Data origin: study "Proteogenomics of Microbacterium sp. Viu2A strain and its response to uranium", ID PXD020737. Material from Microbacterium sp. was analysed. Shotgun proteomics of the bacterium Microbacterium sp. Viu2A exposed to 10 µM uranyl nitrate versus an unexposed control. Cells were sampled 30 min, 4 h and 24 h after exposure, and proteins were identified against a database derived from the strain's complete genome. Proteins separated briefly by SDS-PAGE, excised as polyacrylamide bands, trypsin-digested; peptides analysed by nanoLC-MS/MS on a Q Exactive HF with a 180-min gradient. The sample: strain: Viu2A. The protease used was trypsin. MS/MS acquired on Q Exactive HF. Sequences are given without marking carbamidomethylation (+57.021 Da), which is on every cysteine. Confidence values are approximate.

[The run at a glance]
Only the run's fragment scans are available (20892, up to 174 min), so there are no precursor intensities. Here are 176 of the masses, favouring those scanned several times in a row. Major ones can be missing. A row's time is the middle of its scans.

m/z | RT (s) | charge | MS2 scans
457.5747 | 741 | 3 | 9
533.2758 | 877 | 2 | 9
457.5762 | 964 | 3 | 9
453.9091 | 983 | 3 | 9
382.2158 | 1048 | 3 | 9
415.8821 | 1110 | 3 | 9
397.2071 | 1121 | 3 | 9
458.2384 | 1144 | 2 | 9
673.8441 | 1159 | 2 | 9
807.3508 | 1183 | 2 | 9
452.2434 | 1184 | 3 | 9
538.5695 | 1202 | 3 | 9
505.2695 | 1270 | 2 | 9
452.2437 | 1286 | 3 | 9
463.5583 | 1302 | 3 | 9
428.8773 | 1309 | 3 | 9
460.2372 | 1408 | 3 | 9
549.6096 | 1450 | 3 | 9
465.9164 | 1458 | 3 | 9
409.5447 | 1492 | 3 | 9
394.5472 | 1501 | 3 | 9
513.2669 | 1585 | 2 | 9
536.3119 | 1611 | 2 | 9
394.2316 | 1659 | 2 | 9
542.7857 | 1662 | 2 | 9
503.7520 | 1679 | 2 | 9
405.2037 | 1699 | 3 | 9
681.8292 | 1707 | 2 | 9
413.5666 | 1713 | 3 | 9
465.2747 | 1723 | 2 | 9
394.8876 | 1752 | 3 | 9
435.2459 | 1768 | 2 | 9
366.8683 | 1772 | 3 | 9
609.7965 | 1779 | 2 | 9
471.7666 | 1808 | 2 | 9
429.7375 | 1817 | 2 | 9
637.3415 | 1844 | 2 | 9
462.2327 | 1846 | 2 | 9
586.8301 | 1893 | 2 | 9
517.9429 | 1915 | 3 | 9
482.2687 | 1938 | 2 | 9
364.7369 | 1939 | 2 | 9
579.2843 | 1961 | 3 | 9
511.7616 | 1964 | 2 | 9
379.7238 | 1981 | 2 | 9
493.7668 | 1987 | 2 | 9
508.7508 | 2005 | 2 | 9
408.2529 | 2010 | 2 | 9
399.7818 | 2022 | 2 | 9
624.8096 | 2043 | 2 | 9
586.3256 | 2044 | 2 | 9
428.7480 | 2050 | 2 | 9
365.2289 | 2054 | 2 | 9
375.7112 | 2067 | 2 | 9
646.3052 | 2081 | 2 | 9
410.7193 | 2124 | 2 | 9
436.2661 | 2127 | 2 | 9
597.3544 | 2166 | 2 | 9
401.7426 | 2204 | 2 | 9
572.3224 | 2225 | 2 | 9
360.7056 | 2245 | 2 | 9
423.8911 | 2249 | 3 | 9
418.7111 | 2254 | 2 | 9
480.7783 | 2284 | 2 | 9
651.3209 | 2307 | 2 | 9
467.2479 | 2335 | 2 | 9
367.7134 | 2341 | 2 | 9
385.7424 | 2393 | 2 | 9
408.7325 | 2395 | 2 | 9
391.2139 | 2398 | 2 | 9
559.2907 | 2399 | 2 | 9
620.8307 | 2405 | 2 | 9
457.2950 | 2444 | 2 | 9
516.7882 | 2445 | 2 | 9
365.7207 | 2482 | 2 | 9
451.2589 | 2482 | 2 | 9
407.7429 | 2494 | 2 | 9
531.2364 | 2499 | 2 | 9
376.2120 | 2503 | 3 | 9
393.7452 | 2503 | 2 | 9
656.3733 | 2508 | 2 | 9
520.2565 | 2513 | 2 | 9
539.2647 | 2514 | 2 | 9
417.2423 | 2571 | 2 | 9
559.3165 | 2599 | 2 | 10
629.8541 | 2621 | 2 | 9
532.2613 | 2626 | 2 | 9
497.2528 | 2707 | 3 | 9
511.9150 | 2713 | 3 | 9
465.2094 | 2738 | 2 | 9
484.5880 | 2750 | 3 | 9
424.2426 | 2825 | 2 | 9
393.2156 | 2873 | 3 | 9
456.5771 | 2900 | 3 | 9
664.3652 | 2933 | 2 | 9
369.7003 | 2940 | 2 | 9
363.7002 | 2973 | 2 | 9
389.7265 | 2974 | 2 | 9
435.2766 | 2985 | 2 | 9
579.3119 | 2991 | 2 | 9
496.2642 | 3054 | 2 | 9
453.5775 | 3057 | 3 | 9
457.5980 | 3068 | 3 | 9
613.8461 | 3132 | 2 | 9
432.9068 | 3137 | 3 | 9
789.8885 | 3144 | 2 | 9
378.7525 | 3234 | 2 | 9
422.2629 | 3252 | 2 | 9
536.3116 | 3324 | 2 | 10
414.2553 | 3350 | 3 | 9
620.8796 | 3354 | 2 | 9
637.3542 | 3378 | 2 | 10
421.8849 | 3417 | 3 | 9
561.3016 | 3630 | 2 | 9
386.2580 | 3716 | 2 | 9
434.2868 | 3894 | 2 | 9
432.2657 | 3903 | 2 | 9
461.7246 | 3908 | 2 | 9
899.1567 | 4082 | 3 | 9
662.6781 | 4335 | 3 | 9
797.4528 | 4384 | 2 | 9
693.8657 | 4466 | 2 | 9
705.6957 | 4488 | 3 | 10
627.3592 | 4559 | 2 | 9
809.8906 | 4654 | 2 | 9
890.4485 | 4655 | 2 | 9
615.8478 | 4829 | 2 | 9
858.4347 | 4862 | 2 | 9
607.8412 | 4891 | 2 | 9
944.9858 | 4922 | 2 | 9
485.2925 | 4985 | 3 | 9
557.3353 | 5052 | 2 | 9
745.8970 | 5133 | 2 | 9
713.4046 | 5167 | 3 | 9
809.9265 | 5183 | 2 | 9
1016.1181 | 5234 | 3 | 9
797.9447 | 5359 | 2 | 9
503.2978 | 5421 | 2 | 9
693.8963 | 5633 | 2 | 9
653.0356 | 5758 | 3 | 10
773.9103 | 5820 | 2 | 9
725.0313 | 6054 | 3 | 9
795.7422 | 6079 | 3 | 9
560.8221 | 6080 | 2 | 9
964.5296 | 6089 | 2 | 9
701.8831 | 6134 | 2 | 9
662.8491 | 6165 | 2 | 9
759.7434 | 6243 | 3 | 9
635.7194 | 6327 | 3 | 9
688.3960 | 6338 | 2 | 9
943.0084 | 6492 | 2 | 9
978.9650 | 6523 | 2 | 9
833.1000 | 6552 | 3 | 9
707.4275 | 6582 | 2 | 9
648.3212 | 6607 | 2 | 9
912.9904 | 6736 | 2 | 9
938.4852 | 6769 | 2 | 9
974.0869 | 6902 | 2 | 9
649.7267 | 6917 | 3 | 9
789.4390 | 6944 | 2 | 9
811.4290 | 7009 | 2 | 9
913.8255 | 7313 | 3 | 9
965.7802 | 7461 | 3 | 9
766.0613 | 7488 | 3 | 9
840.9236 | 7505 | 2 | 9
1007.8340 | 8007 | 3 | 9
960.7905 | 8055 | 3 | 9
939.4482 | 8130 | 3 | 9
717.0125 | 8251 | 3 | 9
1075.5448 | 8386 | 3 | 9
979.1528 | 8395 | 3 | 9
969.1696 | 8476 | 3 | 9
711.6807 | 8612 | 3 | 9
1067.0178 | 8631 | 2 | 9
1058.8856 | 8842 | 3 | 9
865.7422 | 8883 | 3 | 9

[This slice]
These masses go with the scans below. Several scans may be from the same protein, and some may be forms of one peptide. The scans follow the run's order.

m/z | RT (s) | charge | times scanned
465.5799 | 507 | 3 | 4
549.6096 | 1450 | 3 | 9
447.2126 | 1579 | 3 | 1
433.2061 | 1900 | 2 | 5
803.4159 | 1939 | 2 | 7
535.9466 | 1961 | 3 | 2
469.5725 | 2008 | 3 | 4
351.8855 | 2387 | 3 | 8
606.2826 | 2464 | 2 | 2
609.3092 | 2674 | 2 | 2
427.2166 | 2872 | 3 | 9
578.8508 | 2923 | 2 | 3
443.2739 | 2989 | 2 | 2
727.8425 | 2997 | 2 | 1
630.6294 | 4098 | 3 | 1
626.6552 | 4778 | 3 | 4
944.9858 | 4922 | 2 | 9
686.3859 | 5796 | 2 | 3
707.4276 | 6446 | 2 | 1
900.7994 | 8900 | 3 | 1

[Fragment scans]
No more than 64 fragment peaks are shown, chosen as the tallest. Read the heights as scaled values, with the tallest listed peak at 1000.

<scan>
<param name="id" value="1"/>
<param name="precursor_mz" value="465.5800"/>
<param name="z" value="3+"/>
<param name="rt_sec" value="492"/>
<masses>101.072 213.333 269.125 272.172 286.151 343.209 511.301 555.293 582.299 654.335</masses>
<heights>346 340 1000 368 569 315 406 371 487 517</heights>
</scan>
Proposed peptide: ERPAQAANERPR
How sure: 0.90
Marked peaks:
| m/z | ion |
|---|---|
| 272.17 | y2 |
| 555.29 | y10++ |
| 286.15 | b2 |
| 582.30 | b5 |
| 654.34 | y5-NH3 |
| 269.13 | b2-NH3 |
| 101.07 | imm. Q |

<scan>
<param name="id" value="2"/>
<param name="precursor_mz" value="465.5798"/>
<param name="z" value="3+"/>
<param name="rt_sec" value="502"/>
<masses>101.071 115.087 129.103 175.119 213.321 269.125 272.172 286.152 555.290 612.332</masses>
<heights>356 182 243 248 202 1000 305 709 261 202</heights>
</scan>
The same precursor as scan 1 and at about the same time. Shared peaks include scan 1's b2, y2 and y10++.
Proposed peptide: ERPAQAANERPR
How sure: 0.90
Marked peaks:
| m/z | ion |
|---|---|
| 175.12 | y1 |
| 272.17 | y2 |
| 555.29 | y10++ |
| 286.15 | b2 |
| 269.13 | b2-NH3 |
| 101.07 | imm. Q |

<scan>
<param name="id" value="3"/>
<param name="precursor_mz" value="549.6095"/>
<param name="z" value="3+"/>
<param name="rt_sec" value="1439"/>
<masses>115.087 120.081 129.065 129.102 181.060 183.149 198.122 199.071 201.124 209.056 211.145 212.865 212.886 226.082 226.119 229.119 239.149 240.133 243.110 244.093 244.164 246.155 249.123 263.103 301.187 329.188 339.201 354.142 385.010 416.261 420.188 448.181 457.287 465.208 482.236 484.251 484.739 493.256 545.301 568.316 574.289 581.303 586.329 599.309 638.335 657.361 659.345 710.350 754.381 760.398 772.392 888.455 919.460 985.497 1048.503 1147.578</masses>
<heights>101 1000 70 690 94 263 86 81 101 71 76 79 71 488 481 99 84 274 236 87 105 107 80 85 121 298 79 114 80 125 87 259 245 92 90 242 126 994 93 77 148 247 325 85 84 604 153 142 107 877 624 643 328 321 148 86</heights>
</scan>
Proposed peptide: ENQKVEFDAERGPK
How sure: 0.99
Marked peaks:
| m/z | ion |
|---|---|
| 244.16 | y2 |
| 301.19 | y3 |
| 457.29 | y4 |
| 586.33 | y5 |
| 657.36 | y6 |
| 329.19 | y6++ |
| 772.39 | y7 |
| 919.46 | y8 |
| 1048.50 | y9 |
| 1147.58 | y10 |
| 574.29 | y10++ |
| 638.34 | y11++ |
| 244.09 | b2 |
| 599.31 | b5 |
| 129.10 | y1-H2O |
| 568.32 | y5-H2O |
| 754.38 | y7-H2O |
| 226.08 | b2-H2O |
| 354.14 | b3-H2O |
| 482.24 | b4-H2O |
| 581.30 | b5-H2O |
| 710.35 | b6-H2O |
| 201.12 | VE-CO internal |
| 229.12 | VE internal |
| 243.11 | NQ internal |
| 263.10 | FD internal |
| 120.08 | imm. F |

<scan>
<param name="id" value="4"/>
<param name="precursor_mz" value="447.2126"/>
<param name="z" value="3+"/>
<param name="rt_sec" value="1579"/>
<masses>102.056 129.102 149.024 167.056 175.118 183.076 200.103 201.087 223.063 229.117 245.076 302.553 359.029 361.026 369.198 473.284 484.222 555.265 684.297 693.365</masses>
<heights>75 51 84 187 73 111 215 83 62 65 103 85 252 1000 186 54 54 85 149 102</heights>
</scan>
Proposed peptide: AQLDEVEADGHR
How sure: 0.99
Marked peaks:
| m/z | ion |
|---|---|
| 175.12 | y1 |
| 369.20 | y3 |
| 484.22 | y4 |
| 555.27 | y5 |
| 684.30 | y6 |
| 200.10 | b2 |
| 183.08 | b2-NH3 |
| 102.06 | imm. E |

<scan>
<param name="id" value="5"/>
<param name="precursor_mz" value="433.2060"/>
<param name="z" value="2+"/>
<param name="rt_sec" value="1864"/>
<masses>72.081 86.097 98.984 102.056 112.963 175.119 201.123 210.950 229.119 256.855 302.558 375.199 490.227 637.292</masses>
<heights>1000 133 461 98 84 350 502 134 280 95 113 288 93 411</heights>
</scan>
Proposed peptide: VEFDAER
How sure: 0.99
Marked peaks:
| m/z | ion |
|---|---|
| 175.12 | y1 |
| 375.20 | y3 |
| 490.23 | y4 |
| 637.29 | y5 |
| 229.12 | b2 |
| 201.12 | a2 |
| 72.08 | imm. V |
| 102.06 | imm. E |

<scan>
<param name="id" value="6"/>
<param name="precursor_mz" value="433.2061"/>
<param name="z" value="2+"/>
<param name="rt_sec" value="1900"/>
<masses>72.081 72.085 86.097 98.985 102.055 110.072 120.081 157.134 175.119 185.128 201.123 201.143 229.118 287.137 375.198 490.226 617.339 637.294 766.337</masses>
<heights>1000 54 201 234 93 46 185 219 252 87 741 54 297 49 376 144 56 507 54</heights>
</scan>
The same precursor as scan 5. Recurring here: that scan's b2, y1, y3, y4 and y5.
Proposed peptide: VEFDAER
How sure: 0.99
Marked peaks:
| m/z | ion |
|---|---|
| 175.12 | y1 |
| 375.20 | y3 |
| 490.23 | y4 |
| 637.29 | y5 |
| 766.34 | y6 |
| 229.12 | b2 |
| 287.14 | y2-NH3 |
| 201.12 | a2 |
| 72.08 | imm. V |
| 102.06 | imm. E |
| 120.08 | imm. F |

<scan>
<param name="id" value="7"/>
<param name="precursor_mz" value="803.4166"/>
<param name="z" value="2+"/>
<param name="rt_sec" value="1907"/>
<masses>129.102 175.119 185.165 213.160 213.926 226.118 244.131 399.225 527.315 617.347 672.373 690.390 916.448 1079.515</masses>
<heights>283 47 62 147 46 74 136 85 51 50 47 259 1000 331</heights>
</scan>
Proposed peptide: VLADKYPSDTNVQR
How sure: 0.90
Marked peaks:
| m/z | ion |
|---|---|
| 175.12 | y1 |
| 617.35 | y5 |
| 916.45 | y8 |
| 1079.52 | y9 |
| 213.16 | b2 |
| 399.23 | b4 |
| 527.32 | b5 |
| 690.39 | b6 |
| 672.37 | b6-H2O |
| 185.17 | a2 |
| 244.13 | DK internal |

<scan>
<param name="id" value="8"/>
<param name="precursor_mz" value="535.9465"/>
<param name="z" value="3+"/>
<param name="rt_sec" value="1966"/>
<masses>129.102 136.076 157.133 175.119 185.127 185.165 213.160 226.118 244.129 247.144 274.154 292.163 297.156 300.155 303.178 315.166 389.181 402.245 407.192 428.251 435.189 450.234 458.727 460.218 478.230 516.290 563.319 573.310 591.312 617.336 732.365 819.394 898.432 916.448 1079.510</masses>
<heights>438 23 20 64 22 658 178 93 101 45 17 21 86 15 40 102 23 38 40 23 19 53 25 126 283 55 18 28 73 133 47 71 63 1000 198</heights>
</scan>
The same neutral mass as scan 7, at another charge. The peaks in common include scan 7's b2, y1, y5, y8 and y9.
Proposed peptide: VLADKYPSDTNVQR
How sure: 0.99
Marked peaks:
| m/z | ion |
|---|---|
| 175.12 | y1 |
| 303.18 | y2 |
| 402.25 | y3 |
| 516.29 | y4 |
| 617.34 | y5 |
| 732.37 | y6 |
| 819.39 | y7 |
| 916.45 | y8 |
| 458.73 | y8++ |
| 1079.51 | y9 |
| 213.16 | b2 |
| 898.43 | y8-H2O |
| 185.17 | a2 |
| 157.13 | LA-CO internal |
| 185.13 | LA internal |
| 244.13 | DK internal |
| 292.16 | KY internal |
| 300.16 | LAD internal |
| 315.17 | ADK internal |
| 407.19 | DKY internal |
| 428.25 | LADK internal |
| 478.23 | ADKY internal |
| 136.08 | imm. Y |

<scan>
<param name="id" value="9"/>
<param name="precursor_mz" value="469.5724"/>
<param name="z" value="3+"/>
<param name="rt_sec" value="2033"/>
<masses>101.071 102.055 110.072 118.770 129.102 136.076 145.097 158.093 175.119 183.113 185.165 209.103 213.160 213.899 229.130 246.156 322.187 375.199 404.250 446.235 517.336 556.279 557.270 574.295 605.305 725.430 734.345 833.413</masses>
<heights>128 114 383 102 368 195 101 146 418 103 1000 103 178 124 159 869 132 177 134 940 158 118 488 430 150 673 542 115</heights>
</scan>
Proposed peptide: GPEHLAEVQAEAR
How sure: 0.99
Marked peaks:
| m/z | ion |
|---|---|
| 175.12 | y1 |
| 246.16 | y2 |
| 375.20 | y3 |
| 446.24 | y4 |
| 574.30 | y5 |
| 605.31 | b6 |
| 734.35 | b7 |
| 833.41 | b8 |
| 158.09 | y1-NH3 |
| 229.13 | y2-NH3 |
| 556.28 | y5-H2O |
| 557.27 | y5-NH3 |
| 322.19 | HLA internal |
| 101.07 | imm. Q |
| 102.06 | imm. E |
| 110.07 | imm. H |

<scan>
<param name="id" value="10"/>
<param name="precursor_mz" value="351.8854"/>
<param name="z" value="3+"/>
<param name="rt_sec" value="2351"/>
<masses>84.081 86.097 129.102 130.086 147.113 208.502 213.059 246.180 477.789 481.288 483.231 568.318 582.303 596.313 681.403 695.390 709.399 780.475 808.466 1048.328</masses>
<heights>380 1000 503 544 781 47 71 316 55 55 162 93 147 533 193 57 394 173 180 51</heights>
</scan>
Proposed peptide: VDRPNLLVK
How sure: 0.99
Marked peaks:
| m/z | ion |
|---|---|
| 147.11 | y1 |
| 246.18 | y2 |
| 477.79 | y8++ |
| 582.30 | b5 |
| 695.39 | b6 |
| 808.47 | b7 |
| 129.10 | y1-H2O |
| 130.09 | y1-NH3 |
| 780.48 | a7 |
| 481.29 | RPNL internal |
| 483.23 | DRPN internal |
| 84.08 | imm. K-NH3 |
| 86.10 | imm. L/I |

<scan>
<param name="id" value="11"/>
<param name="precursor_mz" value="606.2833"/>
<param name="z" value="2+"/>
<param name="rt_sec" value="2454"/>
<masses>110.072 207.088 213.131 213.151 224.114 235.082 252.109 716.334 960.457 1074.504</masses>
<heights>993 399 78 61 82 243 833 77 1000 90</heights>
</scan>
Proposed peptide: HNPFYTNYR
How sure: 0.90
Marked peaks:
| m/z | ion |
|---|---|
| 716.33 | y5 |
| 960.46 | y7 |
| 1074.50 | y8 |
| 252.11 | b2 |
| 235.08 | b2-NH3 |
| 224.11 | a2 |
| 110.07 | imm. H |

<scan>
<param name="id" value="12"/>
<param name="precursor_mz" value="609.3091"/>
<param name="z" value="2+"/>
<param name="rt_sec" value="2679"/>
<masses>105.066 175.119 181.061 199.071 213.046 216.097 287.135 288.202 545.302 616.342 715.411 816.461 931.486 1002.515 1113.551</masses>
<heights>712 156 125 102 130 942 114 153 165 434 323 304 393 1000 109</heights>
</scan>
Proposed peptide: SQADTVAQELR
How sure: 0.99
Marked peaks:
| m/z | ion |
|---|---|
| 175.12 | y1 |
| 288.20 | y2 |
| 545.30 | y4 |
| 616.34 | y5 |
| 715.41 | y6 |
| 816.46 | y7 |
| 931.49 | y8 |
| 1002.52 | y9 |
| 216.10 | b2 |
| 287.14 | b3 |
| 1113.55 | y10-NH3 |
| 199.07 | b2-NH3 |

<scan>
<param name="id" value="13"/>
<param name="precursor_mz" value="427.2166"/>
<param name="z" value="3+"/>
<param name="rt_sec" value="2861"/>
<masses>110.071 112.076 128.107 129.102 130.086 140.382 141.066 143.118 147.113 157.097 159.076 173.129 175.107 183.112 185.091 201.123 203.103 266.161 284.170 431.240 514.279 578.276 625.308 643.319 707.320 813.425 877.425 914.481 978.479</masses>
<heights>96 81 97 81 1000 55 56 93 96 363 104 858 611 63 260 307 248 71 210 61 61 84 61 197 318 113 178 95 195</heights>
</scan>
Proposed peptide: TTVTGIEM[+15.9949]FHK
How sure: 0.99
Marked peaks:
| m/z | ion |
|---|---|
| 147.11 | y1 |
| 284.17 | y2 |
| 431.24 | y3 |
| 578.28 | y4 |
| 707.32 | y5 |
| 877.43 | y7 |
| 978.48 | y8 |
| 203.10 | b2 |
| 129.10 | y1-H2O |
| 130.09 | y1-NH3 |
| 266.16 | y2-H2O |
| 514.28 | y4-CH4SO |
| 643.32 | y5-CH4SO |
| 813.43 | y7-CH4SO |
| 185.09 | b2-H2O |
| 175.11 | a2 |
| 141.07 | TG-H2O internal |
| 159.08 | TG internal |
| 173.13 | TV-CO internal |
| 183.11 | TV-H2O internal |
| 201.12 | TV internal |
| 110.07 | imm. H |

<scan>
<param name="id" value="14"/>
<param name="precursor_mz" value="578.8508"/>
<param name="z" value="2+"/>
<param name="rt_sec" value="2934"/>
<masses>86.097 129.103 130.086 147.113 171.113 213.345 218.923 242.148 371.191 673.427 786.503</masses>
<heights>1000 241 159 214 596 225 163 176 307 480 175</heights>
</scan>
Proposed peptide: IGAELVKEVAK
How sure: 0.99
Marked peaks:
| m/z | ion |
|---|---|
| 147.11 | y1 |
| 673.43 | y6 |
| 786.50 | y7 |
| 171.11 | b2 |
| 242.15 | b3 |
| 371.19 | b4 |
| 129.10 | y1-H2O |
| 130.09 | y1-NH3 |
| 86.10 | imm. L/I |

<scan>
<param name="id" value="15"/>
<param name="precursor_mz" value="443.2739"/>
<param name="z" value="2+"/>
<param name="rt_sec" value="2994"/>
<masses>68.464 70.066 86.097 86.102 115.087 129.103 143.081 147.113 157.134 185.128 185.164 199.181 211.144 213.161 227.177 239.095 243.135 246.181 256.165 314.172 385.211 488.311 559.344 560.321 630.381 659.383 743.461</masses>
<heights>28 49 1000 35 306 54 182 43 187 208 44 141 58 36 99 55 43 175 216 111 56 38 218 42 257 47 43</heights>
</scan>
Proposed peptide: AALAAIEVK
How sure: 0.95
Other possibilities: AALAALEVK - 0.05
The sequence fits with Ile and with Leu.
Marked peaks for the first candidate:
| m/z | ion |
|---|---|
| 147.11 | y1 |
| 246.18 | y2 |
| 488.31 | y4 |
| 559.34 | y5 |
| 630.38 | y6 |
| 743.46 | y7 |
| 143.08 | b2 |
| 256.17 | b3 |
| 129.10 | y1-H2O |
| 115.09 | a2 |
| 157.13 | AL-CO internal |
| 185.13 | AL internal |
| 243.14 | IE internal |
| 314.17 | AIE internal |
| 385.21 | AAIE internal |
| 86.10 | imm. L/I |

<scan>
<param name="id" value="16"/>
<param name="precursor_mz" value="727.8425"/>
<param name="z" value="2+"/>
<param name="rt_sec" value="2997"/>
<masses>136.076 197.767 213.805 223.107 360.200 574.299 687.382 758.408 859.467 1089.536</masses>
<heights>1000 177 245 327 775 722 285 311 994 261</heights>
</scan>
Proposed peptide: YSDTETAIVDGAGR
How sure: 0.90
Marked peaks:
| m/z | ion |
|---|---|
| 360.20 | y4 |
| 574.30 | y6 |
| 687.38 | y7 |
| 758.41 | y8 |
| 859.47 | y9 |
| 1089.54 | y11 |
| 223.11 | a2 |
| 136.08 | imm. Y |

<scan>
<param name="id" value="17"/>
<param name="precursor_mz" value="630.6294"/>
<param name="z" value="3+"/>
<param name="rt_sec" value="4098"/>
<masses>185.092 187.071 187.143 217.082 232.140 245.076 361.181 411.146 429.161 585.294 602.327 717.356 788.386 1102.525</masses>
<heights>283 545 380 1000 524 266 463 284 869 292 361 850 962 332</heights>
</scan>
Proposed peptide: DETTIVEGAGEADQIEGR
How sure: 0.90
Marked peaks:
| m/z | ion |
|---|---|
| 232.14 | y2 |
| 361.18 | y3 |
| 602.33 | y5 |
| 717.36 | y6 |
| 788.39 | y7 |
| 1102.53 | y11 |
| 245.08 | b2 |
| 585.29 | y5-NH3 |
| 429.16 | b4-H2O |
| 217.08 | a2 |
| 187.07 | EG internal |

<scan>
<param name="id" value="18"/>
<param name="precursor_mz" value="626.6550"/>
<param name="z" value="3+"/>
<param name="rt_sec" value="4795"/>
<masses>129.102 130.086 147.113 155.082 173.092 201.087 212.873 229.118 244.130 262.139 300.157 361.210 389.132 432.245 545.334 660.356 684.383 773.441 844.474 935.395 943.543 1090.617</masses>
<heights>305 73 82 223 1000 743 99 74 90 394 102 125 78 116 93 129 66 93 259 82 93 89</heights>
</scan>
Proposed peptide: AEATDGDKFVALDLAVDK
How sure: 0.99
Marked peaks:
| m/z | ion |
|---|---|
| 147.11 | y1 |
| 262.14 | y2 |
| 361.21 | y3 |
| 432.25 | y4 |
| 545.33 | y5 |
| 660.36 | y6 |
| 773.44 | y7 |
| 844.47 | y8 |
| 943.54 | y9 |
| 1090.62 | y10 |
| 201.09 | b2 |
| 129.10 | y1-H2O |
| 130.09 | y1-NH3 |
| 173.09 | a2 |
| 244.13 | a3 |
| 229.12 | LD internal |
| 300.16 | ALD internal |
| 389.13 | TDGD internal |

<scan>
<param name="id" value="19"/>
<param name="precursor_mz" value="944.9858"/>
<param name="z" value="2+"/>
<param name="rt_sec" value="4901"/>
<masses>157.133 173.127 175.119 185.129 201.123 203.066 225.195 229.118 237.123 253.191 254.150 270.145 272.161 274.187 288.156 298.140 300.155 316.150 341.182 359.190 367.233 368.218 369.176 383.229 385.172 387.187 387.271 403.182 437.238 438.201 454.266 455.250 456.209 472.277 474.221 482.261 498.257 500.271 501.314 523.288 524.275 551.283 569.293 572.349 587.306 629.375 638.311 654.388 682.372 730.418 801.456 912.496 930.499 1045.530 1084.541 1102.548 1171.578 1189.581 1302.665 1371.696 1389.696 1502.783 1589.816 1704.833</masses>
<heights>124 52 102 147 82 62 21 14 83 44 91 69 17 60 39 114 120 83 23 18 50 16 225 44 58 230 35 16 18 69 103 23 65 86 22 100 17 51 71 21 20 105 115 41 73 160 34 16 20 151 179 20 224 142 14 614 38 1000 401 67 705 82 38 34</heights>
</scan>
Proposed peptide: ALDSLSLSGDEATGANIVR
How sure: 0.99
Marked peaks:
| m/z | ion |
|---|---|
| 175.12 | y1 |
| 274.19 | y2 |
| 387.27 | y3 |
| 501.31 | y4 |
| 572.35 | y5 |
| 629.38 | y6 |
| 730.42 | y7 |
| 801.46 | y8 |
| 930.50 | y9 |
| 1045.53 | y10 |
| 1102.55 | y11 |
| 1189.58 | y12 |
| 1302.67 | y13 |
| 1389.70 | y14 |
| 1502.78 | y15 |
| 1589.82 | y16 |
| 1704.83 | y17 |
| 185.13 | b2 |
| 300.16 | b3 |
| 387.19 | b4 |
| 500.27 | b5 |
| 587.31 | b6 |
| 912.50 | y9-H2O |
| 1084.54 | y11-H2O |
| 1171.58 | y12-H2O |
| 1371.70 | y14-H2O |
| 369.18 | b4-H2O |
| 482.26 | b5-H2O |
| 569.29 | b6-H2O |
| 682.37 | b7-H2O |
| 157.13 | a2 |
| 272.16 | a3 |
| 359.19 | a4 |
| 472.28 | a5 |
| 173.13 | SL-CO internal |
| 201.12 | SL internal |
| 203.07 | DS internal |
| 229.12 | LD internal |
| 270.15 | SLS-H2O internal |
| 288.16 | SLS internal |
| 298.14 | LDS-H2O internal |
| 316.15 | LDS internal |
| 403.18 | DSLS internal |

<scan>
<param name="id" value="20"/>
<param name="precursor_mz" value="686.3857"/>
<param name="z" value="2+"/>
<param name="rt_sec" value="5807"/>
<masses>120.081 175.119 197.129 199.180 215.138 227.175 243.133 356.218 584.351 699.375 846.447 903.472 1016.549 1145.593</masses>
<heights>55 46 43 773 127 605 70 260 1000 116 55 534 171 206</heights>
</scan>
Proposed peptide: LIEIGFDPALGAR
How sure: 0.90
Marked peaks:
| m/z | ion |
|---|---|
| 175.12 | y1 |
| 584.35 | y6 |
| 699.38 | y7 |
| 846.45 | y8 |
| 903.47 | y9 |
| 1016.55 | y10 |
| 1145.59 | y11 |
| 227.18 | b2 |
| 356.22 | b3 |
| 199.18 | a2 |
| 215.14 | IE-CO internal |
| 243.13 | IE internal |
| 120.08 | imm. F |

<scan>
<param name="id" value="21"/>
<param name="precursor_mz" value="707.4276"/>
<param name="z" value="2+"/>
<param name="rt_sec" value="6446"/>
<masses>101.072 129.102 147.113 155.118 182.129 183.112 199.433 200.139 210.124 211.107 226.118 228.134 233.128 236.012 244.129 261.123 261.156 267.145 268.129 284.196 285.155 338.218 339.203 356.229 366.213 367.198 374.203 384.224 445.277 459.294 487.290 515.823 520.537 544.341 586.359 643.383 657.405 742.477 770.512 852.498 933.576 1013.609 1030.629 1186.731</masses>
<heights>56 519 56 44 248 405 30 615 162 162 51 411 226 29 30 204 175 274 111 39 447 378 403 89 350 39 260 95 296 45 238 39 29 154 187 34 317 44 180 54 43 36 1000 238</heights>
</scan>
Proposed peptide: QVGVPYLLVALNK
How sure: 0.99
Marked peaks:
| m/z | ion |
|---|---|
| 147.11 | y1 |
| 261.16 | y2 |
| 445.28 | y4 |
| 544.34 | y5 |
| 770.51 | y7 |
| 933.58 | y8 |
| 1030.63 | y9 |
| 515.82 | y9++ |
| 228.13 | b2 |
| 285.16 | b3 |
| 384.22 | b4 |
| 129.10 | y1-H2O |
| 244.13 | y2-NH3 |
| 356.23 | y3-H2O |
| 1013.61 | y9-NH3 |
| 210.12 | b2-H2O |
| 211.11 | b2-NH3 |
| 267.15 | b3-H2O |
| 268.13 | b3-NH3 |
| 366.21 | b4-H2O |
| 367.20 | b4-NH3 |
| 852.50 | b8-H2O |
| 101.07 | a1 |
| 200.14 | a2 |
| 233.13 | PY-CO internal |
| 261.12 | PY internal |
| 284.20 | LVA internal |
| 487.29 | PYLL internal |
| 586.36 | PYLLV internal |

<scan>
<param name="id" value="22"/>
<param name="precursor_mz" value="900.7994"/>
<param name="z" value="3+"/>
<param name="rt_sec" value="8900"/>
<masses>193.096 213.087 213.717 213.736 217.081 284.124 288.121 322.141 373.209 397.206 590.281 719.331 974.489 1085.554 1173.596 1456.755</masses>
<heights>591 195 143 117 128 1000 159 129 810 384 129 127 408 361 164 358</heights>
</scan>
Proposed peptide: DPALPDTLYVTELVAQGVVNTMPEK
How sure: 0.90
Marked peaks:
| m/z | ion |
|---|---|
| 373.21 | y3 |
| 719.33 | y6 |
| 974.49 | y9 |
| 1173.60 | y11 |
| 213.09 | b2 |
| 284.12 | b3 |
| 397.21 | b4 |
| 1085.55 | b10 |
| 217.08 | DT internal |
| 590.28 | PDTLY internal |

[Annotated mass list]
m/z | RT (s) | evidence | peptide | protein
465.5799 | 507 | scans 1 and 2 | ERPAQAANERPR | Primosomal protein (A0AAJ5VDH8)
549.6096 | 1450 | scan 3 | ENQKVEFDAERGPK | Cold-shock protein (A0ACD4B760)
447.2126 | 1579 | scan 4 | AQLDEVEADGHR | L-serine dehydratase (A0AAJ5VCH3)
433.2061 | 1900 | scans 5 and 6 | VEFDAER | Cold-shock protein (A0ACD4B760)
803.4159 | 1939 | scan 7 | VLADKYPSDTNVQR | tuf
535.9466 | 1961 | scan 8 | VLADKYPSDTNVQR | tuf
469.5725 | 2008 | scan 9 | GPEHLAEVQAEAR | pgm
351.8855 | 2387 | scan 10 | VDRPNLLVK | tal
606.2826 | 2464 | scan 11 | HNPFYTNYR | tuf
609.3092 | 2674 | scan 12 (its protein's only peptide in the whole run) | SQADTVAQELR | Septicolysin (A0A4Y4BBF1) (rests on one peptide)
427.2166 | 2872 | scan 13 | TTVTGIEM[+15.9949]FHK | tuf
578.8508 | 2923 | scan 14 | IGAELVKEVAK | groL
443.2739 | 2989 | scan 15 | AALAAIEVK | Uncharacterized protein (A0ACD4B5J6)
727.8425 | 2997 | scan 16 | YSDTETAIVDGAGR | 1,4-dihydroxy-2-naphthoyl-CoA synthase (A0ACD4B834)
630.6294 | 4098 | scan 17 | DETTIVEGAGEADQIEGR | groL
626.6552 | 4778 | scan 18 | AEATDGDKFVALDLAVDK | raiA
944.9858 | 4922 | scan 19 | ALDSLSLSGDEATGANIVR | groL
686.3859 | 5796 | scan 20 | LIEIGFDPALGAR | -
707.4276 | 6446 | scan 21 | QVGVPYLLVALNK | tuf
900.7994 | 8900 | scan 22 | DPALPDTLYVTELVAQGVVNTMPEK | tal

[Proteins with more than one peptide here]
- Scans 3, 5 and 6: 2 peptides of Cold-shock protein (NMQ05_01590, A0ACD4B760, Microbacterium maritypicum). These scans cover residues 44-57 of its 67 residues.
- Scans 7, 8, 11, 13 and 21: 4 peptides of Elongation factor Tu (tuf, A0ACD4B3X4, Microbacterium maritypicum). These scans cover residues 35-48, 128-140, 256-266 and 322-330 of its 396 residues.
- Scans 10 and 22: 2 peptides of Transaldolase (tal, A0ACD4BAX5, Microbacterium maritypicum). These scans cover residues 134-142 and 275-299 of its 370 residues.
- Scans 14, 17 and 19: 3 peptides of Chaperonin GroEL (groL, A0ACD4B3T3, Microbacterium maritypicum). These scans cover residues 68-78, 326-343 and 424-442 of its 539 residues.